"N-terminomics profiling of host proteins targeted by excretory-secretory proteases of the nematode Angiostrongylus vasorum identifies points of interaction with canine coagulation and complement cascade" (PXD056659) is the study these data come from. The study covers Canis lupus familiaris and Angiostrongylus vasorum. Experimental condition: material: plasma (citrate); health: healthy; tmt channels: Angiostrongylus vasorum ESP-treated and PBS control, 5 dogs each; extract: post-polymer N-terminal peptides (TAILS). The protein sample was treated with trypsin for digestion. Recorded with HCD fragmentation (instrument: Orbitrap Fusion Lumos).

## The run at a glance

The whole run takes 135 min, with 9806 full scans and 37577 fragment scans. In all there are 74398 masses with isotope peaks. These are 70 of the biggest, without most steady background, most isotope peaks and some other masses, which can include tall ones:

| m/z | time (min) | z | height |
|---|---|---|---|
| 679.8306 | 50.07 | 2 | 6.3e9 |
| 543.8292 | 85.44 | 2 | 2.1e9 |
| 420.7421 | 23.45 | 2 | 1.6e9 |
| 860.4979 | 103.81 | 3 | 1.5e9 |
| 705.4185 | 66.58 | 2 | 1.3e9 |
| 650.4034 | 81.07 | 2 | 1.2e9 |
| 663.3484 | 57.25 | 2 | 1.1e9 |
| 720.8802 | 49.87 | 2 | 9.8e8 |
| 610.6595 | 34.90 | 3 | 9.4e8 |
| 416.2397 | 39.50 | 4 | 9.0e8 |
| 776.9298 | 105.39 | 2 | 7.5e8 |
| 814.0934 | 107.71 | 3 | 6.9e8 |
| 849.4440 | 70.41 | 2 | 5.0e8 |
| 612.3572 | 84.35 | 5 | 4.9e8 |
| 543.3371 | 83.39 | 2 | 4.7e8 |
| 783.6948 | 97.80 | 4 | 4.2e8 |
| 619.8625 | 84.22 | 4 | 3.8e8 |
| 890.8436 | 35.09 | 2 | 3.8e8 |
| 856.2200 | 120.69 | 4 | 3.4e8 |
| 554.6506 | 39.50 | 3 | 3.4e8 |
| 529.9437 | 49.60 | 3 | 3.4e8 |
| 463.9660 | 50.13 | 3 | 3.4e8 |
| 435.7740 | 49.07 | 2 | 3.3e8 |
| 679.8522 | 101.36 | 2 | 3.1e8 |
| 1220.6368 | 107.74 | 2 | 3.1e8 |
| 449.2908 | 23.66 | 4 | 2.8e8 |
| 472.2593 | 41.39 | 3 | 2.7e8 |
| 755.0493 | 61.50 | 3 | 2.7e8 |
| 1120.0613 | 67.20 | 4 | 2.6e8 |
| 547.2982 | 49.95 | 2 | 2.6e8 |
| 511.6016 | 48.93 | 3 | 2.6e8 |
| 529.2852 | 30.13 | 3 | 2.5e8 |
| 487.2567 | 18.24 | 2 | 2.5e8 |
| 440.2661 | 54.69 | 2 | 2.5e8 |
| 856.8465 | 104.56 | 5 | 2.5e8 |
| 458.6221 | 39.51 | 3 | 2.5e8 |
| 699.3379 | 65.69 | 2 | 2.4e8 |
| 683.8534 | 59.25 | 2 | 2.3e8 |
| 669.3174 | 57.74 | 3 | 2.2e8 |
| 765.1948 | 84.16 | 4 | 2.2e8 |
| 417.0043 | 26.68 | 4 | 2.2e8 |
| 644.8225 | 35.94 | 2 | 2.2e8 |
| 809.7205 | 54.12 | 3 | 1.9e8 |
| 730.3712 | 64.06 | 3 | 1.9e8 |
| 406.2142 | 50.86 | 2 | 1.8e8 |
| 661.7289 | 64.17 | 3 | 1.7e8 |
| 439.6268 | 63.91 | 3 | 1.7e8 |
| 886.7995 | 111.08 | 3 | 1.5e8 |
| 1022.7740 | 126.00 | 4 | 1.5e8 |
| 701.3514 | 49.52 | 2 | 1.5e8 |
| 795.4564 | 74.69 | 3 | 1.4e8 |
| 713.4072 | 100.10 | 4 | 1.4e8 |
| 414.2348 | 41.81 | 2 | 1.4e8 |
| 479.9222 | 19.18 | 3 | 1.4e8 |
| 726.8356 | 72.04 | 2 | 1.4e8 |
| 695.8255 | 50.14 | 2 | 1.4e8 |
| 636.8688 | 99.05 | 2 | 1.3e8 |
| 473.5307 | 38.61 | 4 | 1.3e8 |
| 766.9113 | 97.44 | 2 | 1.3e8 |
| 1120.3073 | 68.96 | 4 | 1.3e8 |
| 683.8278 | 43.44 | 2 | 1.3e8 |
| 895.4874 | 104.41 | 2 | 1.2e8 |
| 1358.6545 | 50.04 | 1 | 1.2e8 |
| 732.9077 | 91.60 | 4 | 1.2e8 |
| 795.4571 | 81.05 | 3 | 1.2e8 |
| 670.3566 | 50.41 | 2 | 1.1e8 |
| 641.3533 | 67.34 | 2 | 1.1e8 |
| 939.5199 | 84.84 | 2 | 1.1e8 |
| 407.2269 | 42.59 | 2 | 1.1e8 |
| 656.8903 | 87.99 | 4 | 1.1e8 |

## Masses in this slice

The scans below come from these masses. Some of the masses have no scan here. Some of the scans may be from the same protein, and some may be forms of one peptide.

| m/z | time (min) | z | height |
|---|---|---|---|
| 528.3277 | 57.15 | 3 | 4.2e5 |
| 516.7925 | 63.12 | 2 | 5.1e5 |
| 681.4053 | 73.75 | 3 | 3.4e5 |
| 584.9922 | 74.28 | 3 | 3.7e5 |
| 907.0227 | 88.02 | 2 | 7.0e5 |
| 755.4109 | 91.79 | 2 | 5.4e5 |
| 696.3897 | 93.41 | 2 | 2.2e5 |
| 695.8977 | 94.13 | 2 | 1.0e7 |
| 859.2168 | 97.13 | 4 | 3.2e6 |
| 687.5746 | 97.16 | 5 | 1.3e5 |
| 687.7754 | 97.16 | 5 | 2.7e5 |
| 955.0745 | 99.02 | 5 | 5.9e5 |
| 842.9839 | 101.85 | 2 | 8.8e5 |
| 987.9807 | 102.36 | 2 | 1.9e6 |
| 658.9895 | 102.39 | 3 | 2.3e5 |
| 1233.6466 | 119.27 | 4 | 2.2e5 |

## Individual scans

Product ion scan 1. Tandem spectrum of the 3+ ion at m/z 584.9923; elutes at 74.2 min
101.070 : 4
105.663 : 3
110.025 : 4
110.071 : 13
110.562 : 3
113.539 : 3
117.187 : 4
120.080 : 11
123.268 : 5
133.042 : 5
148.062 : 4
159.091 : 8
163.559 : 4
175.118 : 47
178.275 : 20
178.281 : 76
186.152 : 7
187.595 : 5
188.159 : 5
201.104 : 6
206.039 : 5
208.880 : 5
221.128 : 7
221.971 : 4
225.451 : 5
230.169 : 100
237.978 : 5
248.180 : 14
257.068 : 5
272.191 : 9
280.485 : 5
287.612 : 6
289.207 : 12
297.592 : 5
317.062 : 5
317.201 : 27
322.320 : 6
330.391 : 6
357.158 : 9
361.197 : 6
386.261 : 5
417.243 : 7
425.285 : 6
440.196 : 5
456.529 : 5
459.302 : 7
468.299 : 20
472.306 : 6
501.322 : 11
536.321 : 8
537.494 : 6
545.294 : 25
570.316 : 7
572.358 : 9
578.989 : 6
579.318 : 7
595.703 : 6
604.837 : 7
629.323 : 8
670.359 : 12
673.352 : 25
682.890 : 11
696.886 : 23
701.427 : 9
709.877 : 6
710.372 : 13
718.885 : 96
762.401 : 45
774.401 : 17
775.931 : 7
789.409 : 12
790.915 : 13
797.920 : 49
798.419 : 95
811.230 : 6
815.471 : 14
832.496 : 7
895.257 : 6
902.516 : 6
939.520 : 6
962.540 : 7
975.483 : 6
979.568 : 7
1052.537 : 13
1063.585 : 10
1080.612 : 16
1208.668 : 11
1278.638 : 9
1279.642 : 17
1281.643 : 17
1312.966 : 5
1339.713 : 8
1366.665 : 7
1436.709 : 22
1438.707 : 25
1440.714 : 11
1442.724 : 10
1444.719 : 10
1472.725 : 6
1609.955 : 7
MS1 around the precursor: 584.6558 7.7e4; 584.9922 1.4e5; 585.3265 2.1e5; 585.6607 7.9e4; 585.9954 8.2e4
Interpretation: (+229.16)-SPMQTFNK(+229.16)WR, 99%
Annotation: tag ion 230.17 | y9(2+) 718.89 | y1 175.12 | b1 317.20 | b3 545.29 | b4 673.35 | b8(2+) 696.89 | b5 774.40 | y6 1080.61 | y4-NH3 815.47 | y9-NH3(2+) 710.37 | a1 289.21 | y8(2+) 670.36 | y7 1208.67 | immonium F 120.08 | y6-NH3 1063.59 | int. PMQ 357.16 | y3-NH3 701.43 | immonium W 159.09 | y8 1339.71 | parent-NH3(3+) 579.32 | y7(2+) 604.84 | y4 832.50 | y5 979.57 | y5-NH3 962.54 | y9-H2O(2+) 709.88 | parent-H2O(3+) 578.99 | y2 361.20 | a2 386.26 | immonium Q 101.07

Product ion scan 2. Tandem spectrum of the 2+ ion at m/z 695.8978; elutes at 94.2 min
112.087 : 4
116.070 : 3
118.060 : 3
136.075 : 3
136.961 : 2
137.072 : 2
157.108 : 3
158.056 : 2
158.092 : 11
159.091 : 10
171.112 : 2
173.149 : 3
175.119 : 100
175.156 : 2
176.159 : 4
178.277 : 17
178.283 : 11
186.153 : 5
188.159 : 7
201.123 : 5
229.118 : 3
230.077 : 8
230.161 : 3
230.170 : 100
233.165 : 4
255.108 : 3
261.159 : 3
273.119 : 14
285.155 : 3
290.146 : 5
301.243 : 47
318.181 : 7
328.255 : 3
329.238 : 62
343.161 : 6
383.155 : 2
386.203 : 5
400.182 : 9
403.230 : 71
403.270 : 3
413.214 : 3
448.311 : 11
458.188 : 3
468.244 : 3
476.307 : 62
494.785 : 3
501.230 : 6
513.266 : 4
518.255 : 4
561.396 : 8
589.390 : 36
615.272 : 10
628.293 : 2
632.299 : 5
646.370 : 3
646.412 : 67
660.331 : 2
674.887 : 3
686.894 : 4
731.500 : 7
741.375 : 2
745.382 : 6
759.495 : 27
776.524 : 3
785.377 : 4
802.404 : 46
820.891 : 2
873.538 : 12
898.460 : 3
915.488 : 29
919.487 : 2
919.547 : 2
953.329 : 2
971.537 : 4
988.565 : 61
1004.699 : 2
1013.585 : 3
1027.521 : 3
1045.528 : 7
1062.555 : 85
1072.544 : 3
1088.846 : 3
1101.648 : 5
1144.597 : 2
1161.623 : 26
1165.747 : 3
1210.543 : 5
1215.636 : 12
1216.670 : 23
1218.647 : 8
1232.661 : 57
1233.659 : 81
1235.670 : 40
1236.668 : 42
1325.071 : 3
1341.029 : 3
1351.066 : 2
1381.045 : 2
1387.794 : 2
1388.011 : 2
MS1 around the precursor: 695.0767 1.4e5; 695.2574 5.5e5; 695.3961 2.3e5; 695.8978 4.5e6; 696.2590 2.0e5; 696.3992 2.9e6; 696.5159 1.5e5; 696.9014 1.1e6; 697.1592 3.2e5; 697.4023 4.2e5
Interpretation: (+229.16)-VFIGINDLDR, 99%
Annotation: y1 175.12 | tag ion 230.17 | y9 1062.56 | y3 403.23 | b4 646.41 | b2 476.31 | b1 329.24 | b7 988.57 | a1 301.24 | y7 802.40 | b3 589.39 | y8 915.49 | b5 759.50 | b9 1216.67 | y2-NH3 273.12 | b6 873.54 | y1-NH3 158.09 | a2 448.31 | y5-NH3 615.27 | int. GIND 400.18 | int. ND 230.08 | a3 561.40 | a5 731.50 | int. FIG 318.18 | y9-NH3 1045.53 | int. IND 343.16 | y6 745.38 | y4-NH3 501.23 | y5 632.30 | y3-NH3 386.20 | y2 290.15 | b8 1101.65 | int. DL-CO 201.12 | y4 518.26 | parent-H2O(2+) 686.89 | immonium R-NH3 112.09 | int. FI-CO 233.17 | y7-NH3 785.38 | b7-NH3 971.54 | int. DL 229.12 | int. FI 261.16 | y8-NH3 898.46 | y1-H2O 157.11 | int. GIN 285.16 | int. NDLD 458.19 | int. IG 171.11

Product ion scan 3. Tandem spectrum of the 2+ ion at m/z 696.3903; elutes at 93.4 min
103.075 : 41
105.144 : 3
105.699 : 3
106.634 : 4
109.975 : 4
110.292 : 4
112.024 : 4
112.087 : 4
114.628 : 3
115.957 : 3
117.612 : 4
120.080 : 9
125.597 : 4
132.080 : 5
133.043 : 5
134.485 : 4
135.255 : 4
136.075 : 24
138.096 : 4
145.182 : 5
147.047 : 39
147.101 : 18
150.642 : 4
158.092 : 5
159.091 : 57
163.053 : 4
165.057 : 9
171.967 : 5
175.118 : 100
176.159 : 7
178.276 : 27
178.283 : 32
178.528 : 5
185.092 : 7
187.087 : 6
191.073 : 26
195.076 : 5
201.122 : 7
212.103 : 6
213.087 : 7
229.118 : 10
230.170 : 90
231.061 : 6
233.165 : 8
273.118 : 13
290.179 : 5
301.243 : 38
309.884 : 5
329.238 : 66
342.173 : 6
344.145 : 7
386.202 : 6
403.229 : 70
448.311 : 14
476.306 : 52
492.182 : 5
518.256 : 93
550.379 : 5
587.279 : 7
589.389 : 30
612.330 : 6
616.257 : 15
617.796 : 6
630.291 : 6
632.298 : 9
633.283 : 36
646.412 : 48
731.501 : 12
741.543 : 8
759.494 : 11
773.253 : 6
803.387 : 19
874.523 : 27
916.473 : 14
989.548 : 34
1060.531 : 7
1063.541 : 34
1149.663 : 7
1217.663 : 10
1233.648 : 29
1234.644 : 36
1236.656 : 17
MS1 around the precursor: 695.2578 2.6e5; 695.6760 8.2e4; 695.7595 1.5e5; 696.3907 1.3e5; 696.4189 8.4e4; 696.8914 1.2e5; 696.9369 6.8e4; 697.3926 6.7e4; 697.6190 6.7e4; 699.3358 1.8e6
Compared with scan 2, the neutral mass is about 0.99 Da heavier. Shared peaks include scan 2's b1, b2, b3, b4, b5, y1, y3 and y4. Moved by the same mass: scan 2's b6 to 874.52, b7 to 989.55, b9 to 1217.66, y5 to 633.28, y7 to 803.39.
Interpretation: (+229.16)-VFIGIN(+0.98)DLDR, 99%
Annotation: y1 175.12 | y4 518.26 | tag ion 230.17 | y3 403.23 | b1 329.24 | b2 476.31 | b4 646.41 | a1 301.24 | y5 633.28 | b7 989.55 | y9 1063.54 | b3 589.39 | b6 874.52 | y7 803.39 | y5-NH3 616.26 | a2 448.31 | y8 916.47 | y2-NH3 273.12 | a5 731.50 | b5 759.49 | b9 1217.66 | int. IN(+0.98) 229.12 | immonium F 120.08 | int. IN(+0.98)D 344.15 | int. IN(+0.98)-CO 201.12 | int. N(+0.98)D 231.06 | y3-NH3 386.20 | y1-NH3 158.09 | immonium R-NH3 112.09

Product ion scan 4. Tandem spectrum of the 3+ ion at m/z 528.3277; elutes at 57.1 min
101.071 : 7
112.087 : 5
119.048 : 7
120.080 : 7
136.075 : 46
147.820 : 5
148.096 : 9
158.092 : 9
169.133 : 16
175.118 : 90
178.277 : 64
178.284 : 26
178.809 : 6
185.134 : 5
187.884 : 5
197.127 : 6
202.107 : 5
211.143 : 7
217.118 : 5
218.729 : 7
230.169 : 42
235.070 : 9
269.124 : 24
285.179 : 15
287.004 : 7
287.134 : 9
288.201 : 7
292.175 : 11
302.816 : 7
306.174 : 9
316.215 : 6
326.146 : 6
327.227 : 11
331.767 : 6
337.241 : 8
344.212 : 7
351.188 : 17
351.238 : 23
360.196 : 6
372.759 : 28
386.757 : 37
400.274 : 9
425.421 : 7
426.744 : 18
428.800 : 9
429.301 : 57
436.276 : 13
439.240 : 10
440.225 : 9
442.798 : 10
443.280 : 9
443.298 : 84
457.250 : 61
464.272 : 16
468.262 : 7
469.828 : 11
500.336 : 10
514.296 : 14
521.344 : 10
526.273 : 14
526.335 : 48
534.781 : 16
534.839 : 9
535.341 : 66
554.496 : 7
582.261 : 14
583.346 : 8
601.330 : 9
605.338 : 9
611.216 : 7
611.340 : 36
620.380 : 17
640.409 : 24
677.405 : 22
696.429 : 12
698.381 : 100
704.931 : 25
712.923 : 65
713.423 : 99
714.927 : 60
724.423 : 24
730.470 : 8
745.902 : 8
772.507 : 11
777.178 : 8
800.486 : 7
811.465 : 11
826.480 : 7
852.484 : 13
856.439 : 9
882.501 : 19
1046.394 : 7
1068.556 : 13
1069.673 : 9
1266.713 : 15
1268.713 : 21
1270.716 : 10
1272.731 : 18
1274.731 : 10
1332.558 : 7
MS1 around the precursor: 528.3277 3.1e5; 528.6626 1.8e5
Interpretation: (+229.16)-NK(+229.16)ALPSPIER, 99%
Annotation: y6 698.38 | y1 175.12 | b4(2+) 443.30 | b6(2+) 535.34 | b6-H2O(2+) 526.34 | tag ion 230.17 | b3(2+) 386.76 | b9(2+) 704.93 | b8(2+) 640.41 | b2(2+) 351.24 | y8 882.50 | y9(2+) 620.38 | y4 514.30 | y7 811.47 | b3 772.51 | b6 1069.67 | y2-NH3 287.13 | y5 601.33 | y1-NH3 158.09 | b1 344.21 | a1 316.22 | immonium R-NH3 112.09

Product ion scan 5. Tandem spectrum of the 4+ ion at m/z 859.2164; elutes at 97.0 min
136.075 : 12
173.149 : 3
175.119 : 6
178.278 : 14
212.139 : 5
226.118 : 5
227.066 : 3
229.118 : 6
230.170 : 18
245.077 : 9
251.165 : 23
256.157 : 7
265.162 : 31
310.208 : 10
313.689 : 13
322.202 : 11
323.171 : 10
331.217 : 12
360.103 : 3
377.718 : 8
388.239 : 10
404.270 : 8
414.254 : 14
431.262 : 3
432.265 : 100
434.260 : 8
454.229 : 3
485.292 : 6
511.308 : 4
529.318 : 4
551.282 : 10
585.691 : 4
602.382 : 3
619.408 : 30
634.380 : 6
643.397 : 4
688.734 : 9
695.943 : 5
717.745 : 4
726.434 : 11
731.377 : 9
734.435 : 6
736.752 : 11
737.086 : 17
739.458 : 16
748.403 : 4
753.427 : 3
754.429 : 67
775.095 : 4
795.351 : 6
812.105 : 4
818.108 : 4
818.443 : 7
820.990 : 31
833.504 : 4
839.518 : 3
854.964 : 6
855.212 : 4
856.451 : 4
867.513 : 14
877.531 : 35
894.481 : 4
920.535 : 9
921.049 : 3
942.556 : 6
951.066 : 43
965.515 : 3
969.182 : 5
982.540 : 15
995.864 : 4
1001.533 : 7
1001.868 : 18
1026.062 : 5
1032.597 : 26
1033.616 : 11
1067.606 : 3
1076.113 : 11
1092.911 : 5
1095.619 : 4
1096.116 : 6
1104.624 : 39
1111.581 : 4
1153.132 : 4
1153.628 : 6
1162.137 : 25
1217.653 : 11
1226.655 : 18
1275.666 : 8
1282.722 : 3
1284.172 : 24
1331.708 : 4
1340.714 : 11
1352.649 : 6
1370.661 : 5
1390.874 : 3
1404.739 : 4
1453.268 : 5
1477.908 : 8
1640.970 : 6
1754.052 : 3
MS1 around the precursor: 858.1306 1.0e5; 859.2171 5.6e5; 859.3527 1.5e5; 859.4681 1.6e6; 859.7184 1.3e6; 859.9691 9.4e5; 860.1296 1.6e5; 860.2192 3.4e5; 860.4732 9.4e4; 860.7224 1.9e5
Interpretation: (+229.16)-TTPPQLDEDGSYFLYSK(+229.16)LSVDK(+229.16)SR, 99%
Annotation: b2 432.27 | b5 754.43 | y12(2+) 951.07 | y15(2+) 1104.62 | y11(2+) 877.53 | y10(2+) 820.99 | y3 619.41 | y13(2+) 1032.60 | y16(2+) 1162.14 | y18(2+) 1284.17 | y22(3+) M+1 1001.87 | tag ion 230.17 | y17(2+) 1226.66 | y15(3+) M+1 737.09 | y9(2+) 739.46 | b7 982.54 | b2-H2O 414.25 | b6 867.51 | b1 331.22 | immonium Y 136.08 | y14(2+) 1076.11 | y17-H2O(2+) 1217.65 | y19(2+) 1340.71 | a5 726.43 | y7 1033.62 | y15(3+) 736.75 | y3(2+) 310.21 | int. PPQLD 551.28 | int. PPQ 323.17 | y6 920.54 | y13(3+) 688.73 | int. DE 245.08 | y18-NH3(2+) 1275.67 | y9 1477.91 | a2 404.27 | y22(3+) 1001.53 | y17(3+) M+1 818.44 | y12-NH3(2+) 942.56 | b11-H2O 1352.65 | y1 175.12 | y10 1640.97 | y15-NH3(2+) 1096.12 | parent-NH3(4+) 854.96 | y12(3+) 634.38 | int. LD 229.12 | y16-NH3(2+) 1153.63 | y4 734.44 | int. PQ 226.12 | y8(2+) 695.94 | b11 1370.66 | y21(2+) 1453.27 | y21(3+) 969.18 | y16(3+) 775.10 | y18(3+) 856.45 | b8 1111.58 | y15-H2O(2+) 1095.62 | y17(3+) 818.11 | y19-H2O(2+) 1331.71 | parent-NH3(4+) M+1 855.21 | b3 529.32 | y14(3+) 717.75 | b3-H2O 511.31 | y20(2+) 1404.74 | y5 833.50 | y16-H2O(2+) 1153.13 | int. PQLD 454.23 | y8 1390.87 | y11 1754.05 | y3-NH3 602.38 | int. DED 360.10 | b7-NH3 965.52 | a6 839.52 | y14-NH3(2+) 1067.61 | int. DE-H2O 227.07

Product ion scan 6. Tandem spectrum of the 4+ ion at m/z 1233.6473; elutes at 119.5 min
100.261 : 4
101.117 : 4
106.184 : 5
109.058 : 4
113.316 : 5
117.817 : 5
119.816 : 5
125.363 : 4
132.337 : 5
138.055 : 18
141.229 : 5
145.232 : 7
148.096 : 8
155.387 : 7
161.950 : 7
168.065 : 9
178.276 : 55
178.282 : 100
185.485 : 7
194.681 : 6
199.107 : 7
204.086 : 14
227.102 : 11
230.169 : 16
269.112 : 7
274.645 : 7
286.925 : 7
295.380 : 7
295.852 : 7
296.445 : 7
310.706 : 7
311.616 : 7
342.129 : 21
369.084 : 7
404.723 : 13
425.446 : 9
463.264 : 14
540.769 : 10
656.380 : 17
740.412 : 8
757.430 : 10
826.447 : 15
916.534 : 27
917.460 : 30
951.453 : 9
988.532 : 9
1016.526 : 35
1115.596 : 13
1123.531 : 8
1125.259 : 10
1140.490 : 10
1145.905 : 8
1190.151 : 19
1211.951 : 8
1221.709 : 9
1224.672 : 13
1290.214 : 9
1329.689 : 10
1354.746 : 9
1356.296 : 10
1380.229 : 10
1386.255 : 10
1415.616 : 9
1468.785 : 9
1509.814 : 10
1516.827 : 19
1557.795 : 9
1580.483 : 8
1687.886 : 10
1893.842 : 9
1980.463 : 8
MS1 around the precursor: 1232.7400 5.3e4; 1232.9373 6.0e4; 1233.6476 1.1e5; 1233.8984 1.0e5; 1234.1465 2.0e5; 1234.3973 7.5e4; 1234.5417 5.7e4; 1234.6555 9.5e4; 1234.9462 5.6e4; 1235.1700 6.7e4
Interpretation: (+229.16)-TPEVTC(+57.02)VVVDLDPEDPEVQISWFVDGK(+229.16)QMQTAK(+229.16)TQPR via the M+1 peak, 90%
Annotation: b7 1016.53 | b6 917.46 | y12(2+) 916.53 | int. DPE 342.13 | y22(2+) 1516.83 | y16(2+) 1190.15 | b4 656.38 | tag ion 230.17 | y17-H2O(2+) 1224.67 | b8 1115.60 | b5 757.43 | y25(3+) 1125.26 | b10 1329.69 | y18(2+) 1290.21 | a7 988.53 | b12 1557.80

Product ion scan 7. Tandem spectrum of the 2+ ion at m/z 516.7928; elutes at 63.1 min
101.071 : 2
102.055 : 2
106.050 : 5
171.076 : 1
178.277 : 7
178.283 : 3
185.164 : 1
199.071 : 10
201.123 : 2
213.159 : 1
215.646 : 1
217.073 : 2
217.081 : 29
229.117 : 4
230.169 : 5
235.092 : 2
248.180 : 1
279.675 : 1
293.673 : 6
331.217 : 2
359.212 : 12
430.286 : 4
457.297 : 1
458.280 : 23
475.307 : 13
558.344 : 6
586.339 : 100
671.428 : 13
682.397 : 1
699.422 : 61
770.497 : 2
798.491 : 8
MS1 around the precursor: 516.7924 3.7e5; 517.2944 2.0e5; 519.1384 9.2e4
Interpretation: (+229.16)-EVQLVES, 99%
Annotation: b3 586.34 | b4 699.42 | y2-H2O 217.08 | b2 458.28 | a4 671.43 | b1 359.21 | b5 798.49 | a3 558.34 | tag ion 230.17 | y1 106.05 | int. VE 229.12 | a2 430.29 | a5 770.50 | immonium E 102.06 | a1 331.22 | int. VE-CO 201.12 | y2 235.09 | immonium Q 101.07 | b4-NH3 682.40 | int. LV 213.16 | int. LV-CO 185.16

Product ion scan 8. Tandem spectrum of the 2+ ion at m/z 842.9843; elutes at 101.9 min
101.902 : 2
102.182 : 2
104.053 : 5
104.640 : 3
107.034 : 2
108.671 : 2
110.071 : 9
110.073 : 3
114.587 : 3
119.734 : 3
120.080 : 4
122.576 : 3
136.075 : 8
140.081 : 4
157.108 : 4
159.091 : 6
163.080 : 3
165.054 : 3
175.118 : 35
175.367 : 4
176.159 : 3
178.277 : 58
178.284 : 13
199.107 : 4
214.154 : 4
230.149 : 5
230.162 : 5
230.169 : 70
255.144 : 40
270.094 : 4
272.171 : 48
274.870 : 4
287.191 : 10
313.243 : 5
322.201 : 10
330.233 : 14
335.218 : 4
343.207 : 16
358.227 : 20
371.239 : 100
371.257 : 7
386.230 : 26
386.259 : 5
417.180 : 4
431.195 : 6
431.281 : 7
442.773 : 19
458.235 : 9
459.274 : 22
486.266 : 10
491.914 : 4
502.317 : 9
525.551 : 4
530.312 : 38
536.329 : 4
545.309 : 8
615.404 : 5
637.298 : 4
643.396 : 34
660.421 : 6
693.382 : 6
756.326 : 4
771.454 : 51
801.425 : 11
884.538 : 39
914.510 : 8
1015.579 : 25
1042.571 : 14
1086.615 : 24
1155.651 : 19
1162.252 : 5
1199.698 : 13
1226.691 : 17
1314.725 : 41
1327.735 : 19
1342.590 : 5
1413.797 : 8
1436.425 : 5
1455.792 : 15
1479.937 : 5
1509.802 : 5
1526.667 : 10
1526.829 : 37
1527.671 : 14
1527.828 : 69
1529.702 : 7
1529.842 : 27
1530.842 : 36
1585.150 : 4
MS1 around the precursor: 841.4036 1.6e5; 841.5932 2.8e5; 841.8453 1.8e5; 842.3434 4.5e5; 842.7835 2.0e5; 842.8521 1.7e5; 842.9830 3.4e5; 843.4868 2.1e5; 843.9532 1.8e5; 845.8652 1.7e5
Interpretation: (+229.16)-GATALQLMAIDVPR, 99%
Annotation: y3 371.24 | tag ion 230.17 | b6 771.45 | y2 272.17 | b11 1314.73 | y2-NH3 255.14 | b7 884.54 | b4 530.31 | y1 175.12 | b5 643.40 | b8 1015.58 | b9 1086.62 | b3 459.27 | b2 358.23 | y10 1155.65 | y12 1327.74 | y11 1226.69 | a2 330.23 | y9 1042.57 | b10 1199.70 | y7 801.43 | y4 486.27 | b1 287.19 | a4 502.32 | y8 914.51 | b12 1413.80 | a3 431.28 | int. MAID 431.20 | immonium M 104.05 | a5 615.40 | y1-H2O 157.11

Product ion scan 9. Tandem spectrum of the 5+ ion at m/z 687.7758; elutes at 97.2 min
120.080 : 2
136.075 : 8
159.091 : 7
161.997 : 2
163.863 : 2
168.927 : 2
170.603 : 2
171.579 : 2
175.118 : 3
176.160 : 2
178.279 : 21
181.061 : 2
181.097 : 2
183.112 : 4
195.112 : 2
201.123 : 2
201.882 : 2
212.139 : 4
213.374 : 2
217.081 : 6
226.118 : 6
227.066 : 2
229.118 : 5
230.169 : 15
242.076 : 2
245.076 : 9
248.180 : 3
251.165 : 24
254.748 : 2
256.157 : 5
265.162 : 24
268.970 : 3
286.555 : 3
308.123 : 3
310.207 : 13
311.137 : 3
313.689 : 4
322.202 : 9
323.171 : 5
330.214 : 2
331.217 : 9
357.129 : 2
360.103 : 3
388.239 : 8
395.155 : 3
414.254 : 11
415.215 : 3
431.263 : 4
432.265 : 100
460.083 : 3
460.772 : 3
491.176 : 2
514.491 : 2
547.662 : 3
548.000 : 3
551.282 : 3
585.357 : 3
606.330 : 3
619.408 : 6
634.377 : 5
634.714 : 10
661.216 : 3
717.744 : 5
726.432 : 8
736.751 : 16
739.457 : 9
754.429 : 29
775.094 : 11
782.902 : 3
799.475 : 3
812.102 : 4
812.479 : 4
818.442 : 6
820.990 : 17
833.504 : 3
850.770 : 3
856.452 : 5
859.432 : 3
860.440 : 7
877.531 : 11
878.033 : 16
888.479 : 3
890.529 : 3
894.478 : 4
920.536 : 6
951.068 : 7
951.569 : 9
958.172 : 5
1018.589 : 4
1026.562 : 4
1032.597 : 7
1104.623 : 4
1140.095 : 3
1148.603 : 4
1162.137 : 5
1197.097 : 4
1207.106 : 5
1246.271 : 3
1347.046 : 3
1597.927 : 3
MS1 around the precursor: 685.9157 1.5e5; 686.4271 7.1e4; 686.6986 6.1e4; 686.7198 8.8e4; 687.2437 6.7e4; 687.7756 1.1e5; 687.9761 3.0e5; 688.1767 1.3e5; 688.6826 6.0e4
Interpretation: (+229.16)-TTPPQLDEDGSYFLYSK(+229.16)LSVDK(+229.16)SR via the M+1 peak, 99%
Annotation: b2 432.27 | b5 754.43 | y10(2+) 820.99 | y15(3+) 736.75 | y11(2+) M+1 878.03 | tag ion 230.17 | y3(2+) 310.21 | y16(3+) 775.09 | b2-H2O 414.25 | y11(2+) 877.53 | y12(3+) M+1 634.71 | y12(2+) M+1 951.57 | b1 331.22 | y9(2+) 739.46 | int. DE 245.08 | a5 726.43 | immonium Y 136.08 | y12(2+) 951.07 | y13(2+) 1032.60 | y3 619.41 | int. DE-CO 217.08 | int. PQ 226.12 | y6 920.54 | int. PPQ 323.17 | int. LD 229.12 | y16(2+) 1162.14 | y18(3+) 856.45 | y14(3+) 717.74 | y12(3+) 634.38 | y10-NH3(2+) 812.48 | y15(2+) 1104.62 | int. LS-H2O 183.11 | y11(3+) 585.36 | int. PPQLD 551.28 | int. YF 311.14 | y1 175.12 | y10(3+) M+1 548.00 | y6(2+) 460.77 | int. GSY 308.12 | y5 833.50 | int. DED 360.10 | y10(3+) 547.66 | int. LSVD 415.22 | int. PP 195.11 | immonium F 120.08 | int. LS 201.12 | int. DE-H2O 227.07

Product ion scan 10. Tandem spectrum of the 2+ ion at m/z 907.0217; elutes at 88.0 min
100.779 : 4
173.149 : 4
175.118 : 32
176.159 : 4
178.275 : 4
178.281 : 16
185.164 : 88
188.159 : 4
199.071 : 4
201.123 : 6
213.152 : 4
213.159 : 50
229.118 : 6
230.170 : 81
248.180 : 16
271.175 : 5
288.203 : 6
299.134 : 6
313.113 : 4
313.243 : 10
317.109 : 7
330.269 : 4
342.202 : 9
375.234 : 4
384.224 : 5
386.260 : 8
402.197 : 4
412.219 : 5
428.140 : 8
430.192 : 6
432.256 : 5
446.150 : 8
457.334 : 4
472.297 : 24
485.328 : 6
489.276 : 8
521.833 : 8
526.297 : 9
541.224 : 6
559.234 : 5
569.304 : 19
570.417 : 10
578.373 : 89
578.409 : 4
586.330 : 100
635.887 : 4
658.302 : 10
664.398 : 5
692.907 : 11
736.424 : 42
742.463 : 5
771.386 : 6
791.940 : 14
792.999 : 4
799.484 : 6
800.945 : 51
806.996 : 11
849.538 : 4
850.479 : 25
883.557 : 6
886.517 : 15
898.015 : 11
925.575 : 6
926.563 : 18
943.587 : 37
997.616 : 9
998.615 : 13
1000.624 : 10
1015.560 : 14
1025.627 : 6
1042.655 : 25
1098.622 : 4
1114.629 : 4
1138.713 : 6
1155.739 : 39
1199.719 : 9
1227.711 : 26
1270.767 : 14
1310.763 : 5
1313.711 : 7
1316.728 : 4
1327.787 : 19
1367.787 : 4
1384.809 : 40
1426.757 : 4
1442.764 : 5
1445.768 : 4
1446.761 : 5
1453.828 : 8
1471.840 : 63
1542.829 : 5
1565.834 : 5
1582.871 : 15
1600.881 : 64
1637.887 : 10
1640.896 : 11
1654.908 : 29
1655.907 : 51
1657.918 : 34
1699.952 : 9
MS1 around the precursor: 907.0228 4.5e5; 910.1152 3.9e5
Interpretation: LVESGGDLVK(+229.16)PGGSLR, 80%; else LVESGGDLVK(+229.16)PGGSIR, 15%
Leucine and isoleucine cannot be told apart here.
Annotation for the first candidate: y6 586.33 | y9(2+) 578.37 | a2 185.16 | tag ion 230.17 | y14 1600.88 | y13 1471.84 | y14(2+) 800.95 | b2 213.16 | y13(2+) 736.42 | y12 1384.81 | y9 1155.74 | y7 943.59 | y1 175.12 | b10 1227.71 | y15(2+) 850.48 | y8 1042.66 | y11 1327.79 | y6-NH3 569.30 | y7-NH3 926.56 | y14-H2O 1582.87 | y14-H2O(2+) 791.94 | y10 1270.77 | parent-H2O(2+) 898.02 | y12(2+) 692.91 | b7 658.30 | int. LVK(+229.16) 570.42 | a10 1199.72 | b3 342.20 | y15 1699.95 | y13-H2O 1453.83 | y8(2+) 521.83 | y5 489.28 | int. SGGD 317.11 | int. SL 201.12 | y7-H2O 925.58 | y9-NH3 1138.71 | int. PGGS 299.13 | y2 288.20 | b8 771.39 | y8-NH3 1025.63 | int. VE 229.12 | y4 432.26 | y11-NH3 1310.76 | int. PGGSL 412.22 | y2-NH3 271.18 | y11(2+) 664.40 | y10(2+) 635.89 | y3 375.23 | y12-NH3 1367.79 | int. VK(+229.16) 457.33

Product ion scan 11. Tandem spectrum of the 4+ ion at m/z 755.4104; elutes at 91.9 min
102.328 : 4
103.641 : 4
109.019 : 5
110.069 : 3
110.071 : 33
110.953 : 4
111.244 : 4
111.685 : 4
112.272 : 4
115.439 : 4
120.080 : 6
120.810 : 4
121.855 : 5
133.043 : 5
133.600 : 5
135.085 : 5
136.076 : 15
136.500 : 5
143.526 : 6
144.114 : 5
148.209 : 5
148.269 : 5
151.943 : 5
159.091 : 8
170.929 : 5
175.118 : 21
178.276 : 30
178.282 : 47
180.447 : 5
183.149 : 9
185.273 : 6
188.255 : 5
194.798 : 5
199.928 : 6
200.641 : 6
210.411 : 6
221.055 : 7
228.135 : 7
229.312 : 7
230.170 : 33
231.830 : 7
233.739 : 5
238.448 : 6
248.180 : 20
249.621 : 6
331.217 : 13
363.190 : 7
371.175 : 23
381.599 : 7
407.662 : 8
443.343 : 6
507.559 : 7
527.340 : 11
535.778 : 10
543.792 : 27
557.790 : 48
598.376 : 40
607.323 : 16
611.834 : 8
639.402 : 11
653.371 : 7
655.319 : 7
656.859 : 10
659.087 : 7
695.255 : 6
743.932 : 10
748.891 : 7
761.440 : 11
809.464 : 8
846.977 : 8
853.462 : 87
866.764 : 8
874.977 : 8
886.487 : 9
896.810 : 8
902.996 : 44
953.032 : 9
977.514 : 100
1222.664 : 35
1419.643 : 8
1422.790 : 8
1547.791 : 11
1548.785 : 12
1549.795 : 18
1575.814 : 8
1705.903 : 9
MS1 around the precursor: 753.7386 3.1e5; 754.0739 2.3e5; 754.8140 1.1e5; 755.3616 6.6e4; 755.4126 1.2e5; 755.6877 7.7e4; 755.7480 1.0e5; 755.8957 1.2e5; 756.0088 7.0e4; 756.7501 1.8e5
Interpretation: (+229.16)-TPVAYTDHVVPLC(+57.02)LPEK(+229.16)TFSER via the M+1 peak, 90%
Annotation: b7 977.51 | y12(2+) 853.46 | b8(2+) 557.79 | y13(2+) 903.00 | b4 598.38 | y8 1222.66 | immonium H 110.07 | tag ion 230.17 | int. PLC(+57.02) 371.18 | y1 175.12 | b9(2+) 607.32 | immonium Y 136.08 | b1 331.22 | b5 761.44 | b3 527.34 | b10(2+) 656.86 | y12 1705.90 | y8(2+) 611.83 | immonium F 120.08 | immonium C(cam) 133.04

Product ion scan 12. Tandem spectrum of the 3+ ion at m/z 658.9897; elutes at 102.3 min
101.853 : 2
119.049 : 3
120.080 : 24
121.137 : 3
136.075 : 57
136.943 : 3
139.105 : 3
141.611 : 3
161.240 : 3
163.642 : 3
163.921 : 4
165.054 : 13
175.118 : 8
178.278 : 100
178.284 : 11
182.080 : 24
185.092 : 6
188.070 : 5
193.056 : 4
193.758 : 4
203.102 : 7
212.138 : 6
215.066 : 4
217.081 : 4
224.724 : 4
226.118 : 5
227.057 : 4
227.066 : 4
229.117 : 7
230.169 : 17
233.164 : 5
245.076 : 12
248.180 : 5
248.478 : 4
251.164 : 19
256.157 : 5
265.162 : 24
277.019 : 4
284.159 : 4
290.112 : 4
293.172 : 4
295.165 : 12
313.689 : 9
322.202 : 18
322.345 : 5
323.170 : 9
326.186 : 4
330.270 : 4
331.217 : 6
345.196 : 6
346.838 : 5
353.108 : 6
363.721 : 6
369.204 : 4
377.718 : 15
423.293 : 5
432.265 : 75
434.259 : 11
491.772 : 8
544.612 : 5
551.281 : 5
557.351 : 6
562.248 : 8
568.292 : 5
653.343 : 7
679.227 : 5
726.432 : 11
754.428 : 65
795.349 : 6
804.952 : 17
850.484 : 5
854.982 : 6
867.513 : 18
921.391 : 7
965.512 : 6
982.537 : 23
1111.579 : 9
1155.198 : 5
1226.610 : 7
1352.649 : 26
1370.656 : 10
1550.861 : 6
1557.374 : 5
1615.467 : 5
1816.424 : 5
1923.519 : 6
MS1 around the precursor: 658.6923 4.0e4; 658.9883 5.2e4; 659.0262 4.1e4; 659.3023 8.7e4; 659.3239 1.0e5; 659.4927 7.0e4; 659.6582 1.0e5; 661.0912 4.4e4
Compared with scan 5, this peptide measures about 1458.89 Da lighter. Shared peaks include scan 5's b1, b2, b5, b6, b7, b8 and b11. Moved by the same mass: scan 5's y10 to 182.08 (y1 here), y11 to 295.17 (y2 here).
Interpretation: (+229.16)-TTPPQLDEDGSYFLY, 99%
Annotation: b2 432.27 | b5 754.43 | immonium Y 136.08 | b11-H2O 1352.65 | y1 182.08 | immonium F 120.08 | b7 982.54 | b6 867.51 | tag ion 230.17 | y2 295.17 | a5 726.43 | b11 1370.66 | int. PPQ 323.17 | b8 1111.58 | b9 1226.61 | b1 331.22 | b7-NH3 965.51 | int. PPQLD 551.28 | b6-NH3 850.48

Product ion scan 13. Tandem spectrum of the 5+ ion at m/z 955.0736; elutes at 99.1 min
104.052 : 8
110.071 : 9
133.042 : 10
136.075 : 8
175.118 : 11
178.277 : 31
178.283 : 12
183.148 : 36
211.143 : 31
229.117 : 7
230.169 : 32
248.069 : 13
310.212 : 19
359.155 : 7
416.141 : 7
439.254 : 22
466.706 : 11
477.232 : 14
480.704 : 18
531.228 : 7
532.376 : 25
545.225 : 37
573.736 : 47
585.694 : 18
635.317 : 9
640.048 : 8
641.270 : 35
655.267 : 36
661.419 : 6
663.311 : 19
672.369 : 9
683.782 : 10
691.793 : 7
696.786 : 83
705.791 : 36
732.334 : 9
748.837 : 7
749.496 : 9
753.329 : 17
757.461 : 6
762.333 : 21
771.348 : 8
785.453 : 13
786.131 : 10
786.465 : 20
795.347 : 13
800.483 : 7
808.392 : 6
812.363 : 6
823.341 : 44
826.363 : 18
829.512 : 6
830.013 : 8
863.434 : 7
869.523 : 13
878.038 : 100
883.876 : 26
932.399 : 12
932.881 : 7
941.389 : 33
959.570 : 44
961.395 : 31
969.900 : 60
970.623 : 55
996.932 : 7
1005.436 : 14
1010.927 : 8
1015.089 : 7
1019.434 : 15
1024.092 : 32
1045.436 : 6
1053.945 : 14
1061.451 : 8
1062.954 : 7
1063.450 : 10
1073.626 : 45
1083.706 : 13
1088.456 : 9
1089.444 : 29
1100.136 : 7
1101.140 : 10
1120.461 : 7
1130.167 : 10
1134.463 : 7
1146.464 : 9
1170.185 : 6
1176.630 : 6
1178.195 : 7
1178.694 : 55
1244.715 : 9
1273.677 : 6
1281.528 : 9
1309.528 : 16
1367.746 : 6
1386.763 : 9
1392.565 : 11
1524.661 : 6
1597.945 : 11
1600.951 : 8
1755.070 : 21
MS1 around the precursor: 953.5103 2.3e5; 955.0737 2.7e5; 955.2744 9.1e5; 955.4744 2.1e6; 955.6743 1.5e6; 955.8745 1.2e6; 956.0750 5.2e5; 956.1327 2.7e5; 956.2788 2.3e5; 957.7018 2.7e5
Interpretation: (+229.16)-SC(+57.02)WC(+57.02)HEGYTLQDDGVSC(+57.02)MPIVEYPC(+57.02)GK(+229.16)IPVLEK(+229.16)R, 99%
Annotation: y11(2+) 878.04 | b9-H2O(2+) 696.79 | b14(2+) 969.90 | y16(2+) 1178.69 | y6 970.62 | b7(2+) 573.74 | y14(2+) 1073.63 | b4 823.34 | y12(2+) 959.57 | b6(2+) 545.23 | b8(2+) 655.27 | int. PI-CO 183.15 | b9(2+) 705.79 | b13(2+) 941.39 | y13(2+) 1024.09 | tag ion 230.17 | int. PI 211.14 | b14-NH3(2+) 961.40 | b6 1089.44 | b12(2+) 883.88 | y2 532.38 | int. PIVE 439.25 | y11 1755.07 | b10(2+) 762.33 | y16(3+) M+1 786.47 | b3 663.31 | int. PIV 310.21 | b11(2+) 826.36 | y11(3+) 585.69 | b5(2+) 480.70 | b10-H2O(2+) 753.33 | b8 1309.53 | b15(2+) 1019.43 | b16-H2O(2+) 1053.95 | b2 477.23 | a4 795.35 | int. PC(+57.02)GK(+229.16)I 785.45 | int. SC(+57.02) 248.07 | y11-NH3(2+) 869.52 | y7 1083.71 | y1 175.12 | b9-H2O 1392.57 | y16(3+) 786.13 | y15(2+) 1130.17 | immonium C(cam) 133.04 | b16(2+) M+1 1063.45 | int. PC(+57.02)GK(+229.16) 672.37 | b7 1146.46 | a3 635.32 | y9(2+) 749.50 | a8 1281.53 | immonium H 110.07 | y10(2+) M+1 830.01 | y12(3+) 640.05 | immonium M 104.05 | immonium Y 136.08 | a6 1061.45 | b15-NH3(2+) 1010.93 | b13-NH3(2+) 932.88 | int. VE 229.12 | int. QDDG 416.14 | int. DGVS 359.16 | y13-H2O(2+) 1015.09 | b16(2+) 1062.95 | y19(2+) 1367.75 | y10(2+) 829.51 | y16-NH3(2+) 1170.19 | y3 661.42

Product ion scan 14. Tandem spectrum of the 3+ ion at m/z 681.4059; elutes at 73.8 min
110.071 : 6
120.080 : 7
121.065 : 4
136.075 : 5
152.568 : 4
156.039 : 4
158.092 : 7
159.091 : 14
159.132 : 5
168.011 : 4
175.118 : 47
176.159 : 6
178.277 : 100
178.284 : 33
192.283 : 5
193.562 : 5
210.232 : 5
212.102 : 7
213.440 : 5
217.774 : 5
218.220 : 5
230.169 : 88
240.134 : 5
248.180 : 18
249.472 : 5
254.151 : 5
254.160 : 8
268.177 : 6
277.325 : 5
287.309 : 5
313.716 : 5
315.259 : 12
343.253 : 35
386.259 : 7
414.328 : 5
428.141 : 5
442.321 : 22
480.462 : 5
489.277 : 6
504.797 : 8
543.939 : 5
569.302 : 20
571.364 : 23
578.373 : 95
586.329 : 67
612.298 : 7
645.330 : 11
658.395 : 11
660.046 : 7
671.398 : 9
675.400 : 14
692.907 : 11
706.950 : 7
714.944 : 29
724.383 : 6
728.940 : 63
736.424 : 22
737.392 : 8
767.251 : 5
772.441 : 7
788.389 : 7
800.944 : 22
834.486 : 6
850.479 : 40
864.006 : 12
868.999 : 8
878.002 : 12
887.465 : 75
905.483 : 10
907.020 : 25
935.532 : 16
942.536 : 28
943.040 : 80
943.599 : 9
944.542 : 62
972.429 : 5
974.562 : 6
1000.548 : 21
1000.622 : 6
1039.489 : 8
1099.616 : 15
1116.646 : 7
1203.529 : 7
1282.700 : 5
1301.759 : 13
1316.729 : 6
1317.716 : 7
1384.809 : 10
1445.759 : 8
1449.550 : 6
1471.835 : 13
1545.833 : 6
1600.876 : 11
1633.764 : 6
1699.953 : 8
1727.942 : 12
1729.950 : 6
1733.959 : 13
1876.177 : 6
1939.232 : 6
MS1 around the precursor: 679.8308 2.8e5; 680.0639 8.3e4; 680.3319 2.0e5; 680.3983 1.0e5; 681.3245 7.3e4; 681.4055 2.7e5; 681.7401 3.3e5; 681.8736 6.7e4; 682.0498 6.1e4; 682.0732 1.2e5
Interpretation: (+229.16)-LVESGGDLVK(+229.16)PGGSLR, 70%; else (+229.16)-LVESGGDLVK(+229.16)PGGSIR, 30%
Leucine and isoleucine cannot be told apart here.
Annotation for the first candidate: y9(2+) 578.37 | tag ion 230.17 | b7 887.47 | y6 586.33 | b10(2+) 728.94 | y1 175.12 | y15(2+) 850.48 | b1 343.25 | b3 571.36 | y13(2+) 736.42 | y14(2+) 800.94 | b2 442.32 | b8 1000.55 | y6-NH3 569.30 | b9 1099.62 | parent-H2O(3+) 675.40 | y13 1471.84 | a1 315.26 | b14(2+) 878.00 | y12(2+) 692.91 | y14 1600.88 | b4 658.40 | y12 1384.81 | b14-H2O(2+) 869.00 | y15 1699.95 | y1-NH3 158.09 | int. PGG 212.10 | b6 772.44 | y5 489.28 | b13(2+) 834.49 | a2 414.33

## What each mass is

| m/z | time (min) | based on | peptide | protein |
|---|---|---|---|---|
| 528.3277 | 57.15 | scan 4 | (+229.16)-NK(+229.16)ALPSPIER | Ig-like domain-containing protein (A0A8C0Q6U1) |
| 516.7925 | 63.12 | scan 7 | (+229.16)-EVQLVES | Ig-like domain-containing protein (A0A8C0Q6U1) |
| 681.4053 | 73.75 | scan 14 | (+229.16)-LVESGGDLVK(+229.16)PGGSLR (I or L uncertain) | Ig-like domain-containing protein (A0A8C0Q6U1) |
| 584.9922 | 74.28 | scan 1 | (+229.16)-SPMQTFNK(+229.16)WR | Collectin-11 (A0A8C0NWL8) |
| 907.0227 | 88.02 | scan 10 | LVESGGDLVK(+229.16)PGGSLR (I or L uncertain) | Ig-like domain-containing protein (A0A8C0Q6U1) |
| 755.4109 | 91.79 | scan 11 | (+229.16)-TPVAYTDHVVPLC(+57.02)LPEK(+229.16)TFSER via the M+1 peak | Coagulation factor VII (A0A8I3S489) |
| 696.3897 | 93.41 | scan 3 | (+229.16)-VFIGIN(+0.98)DLDR | Collectin-11 (A0A8C0NWL8) |
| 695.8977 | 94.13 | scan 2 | (+229.16)-VFIGINDLDR | Collectin-11 (A0A8C0NWL8) |
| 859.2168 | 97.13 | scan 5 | (+229.16)-TTPPQLDEDGSYFLYSK(+229.16)LSVDK(+229.16)SR | Ig-like domain-containing protein (A0A8C0Q6U1) |
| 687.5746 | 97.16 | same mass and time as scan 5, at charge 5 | (+229.16)-TTPPQLDEDGSYFLYSK(+229.16)LSVDK(+229.16)SR | Ig-like domain-containing protein (A0A8C0Q6U1) |
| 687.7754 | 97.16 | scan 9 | (+229.16)-TTPPQLDEDGSYFLYSK(+229.16)LSVDK(+229.16)SR via the M+1 peak | Ig-like domain-containing protein (A0A8C0Q6U1) |
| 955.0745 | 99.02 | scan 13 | (+229.16)-SC(+57.02)WC(+57.02)HEGYTLQDDGVSC(+57.02)MPIVEYPC(+57.02)GK(+229.16)IPVLEK(+229.16)R | Coagulation factor VII (A0A8I3S489) |
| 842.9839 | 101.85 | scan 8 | (+229.16)-GATALQLMAIDVPR | Coagulation factor VII (A0A8I3S489) |
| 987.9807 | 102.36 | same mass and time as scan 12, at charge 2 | (+229.16)-TTPPQLDEDGSYFLY | Ig-like domain-containing protein (A0A8C0Q6U1) |
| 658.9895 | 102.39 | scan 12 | (+229.16)-TTPPQLDEDGSYFLY | Ig-like domain-containing protein (A0A8C0Q6U1) |
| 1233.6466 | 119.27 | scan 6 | (+229.16)-TPEVTC(+57.02)VVVDLDPEDPEVQISWFVDGK(+229.16)QMQTAK(+229.16)TQPR via the M+1 peak | Ig-like domain-containing protein (A0A8C0Q6U1) |

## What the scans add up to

- Scans 1, 2 and 3: 2 peptides of Collectin-11 (A0A8C0NWL8, Canis lupus). These scans cover residues 260-269 and 279-288 of its 330 residues.
- Scans 4, 5, 6, 7, 9, 10, 12 and 14: 6 peptides of Ig-like domain-containing protein (A0A8C0Q6U1, Canis lupus). These scans cover residues 20-38, 280-316, 349-358 and 419-442 of its 473 residues.
- Scans 8, 11 and 13: 3 peptides of Coagulation factor VII (F7, A0A8I3S489, Canis lupus). These scans cover residues 155-188, 294-315 and 335-348 of its 450 residues.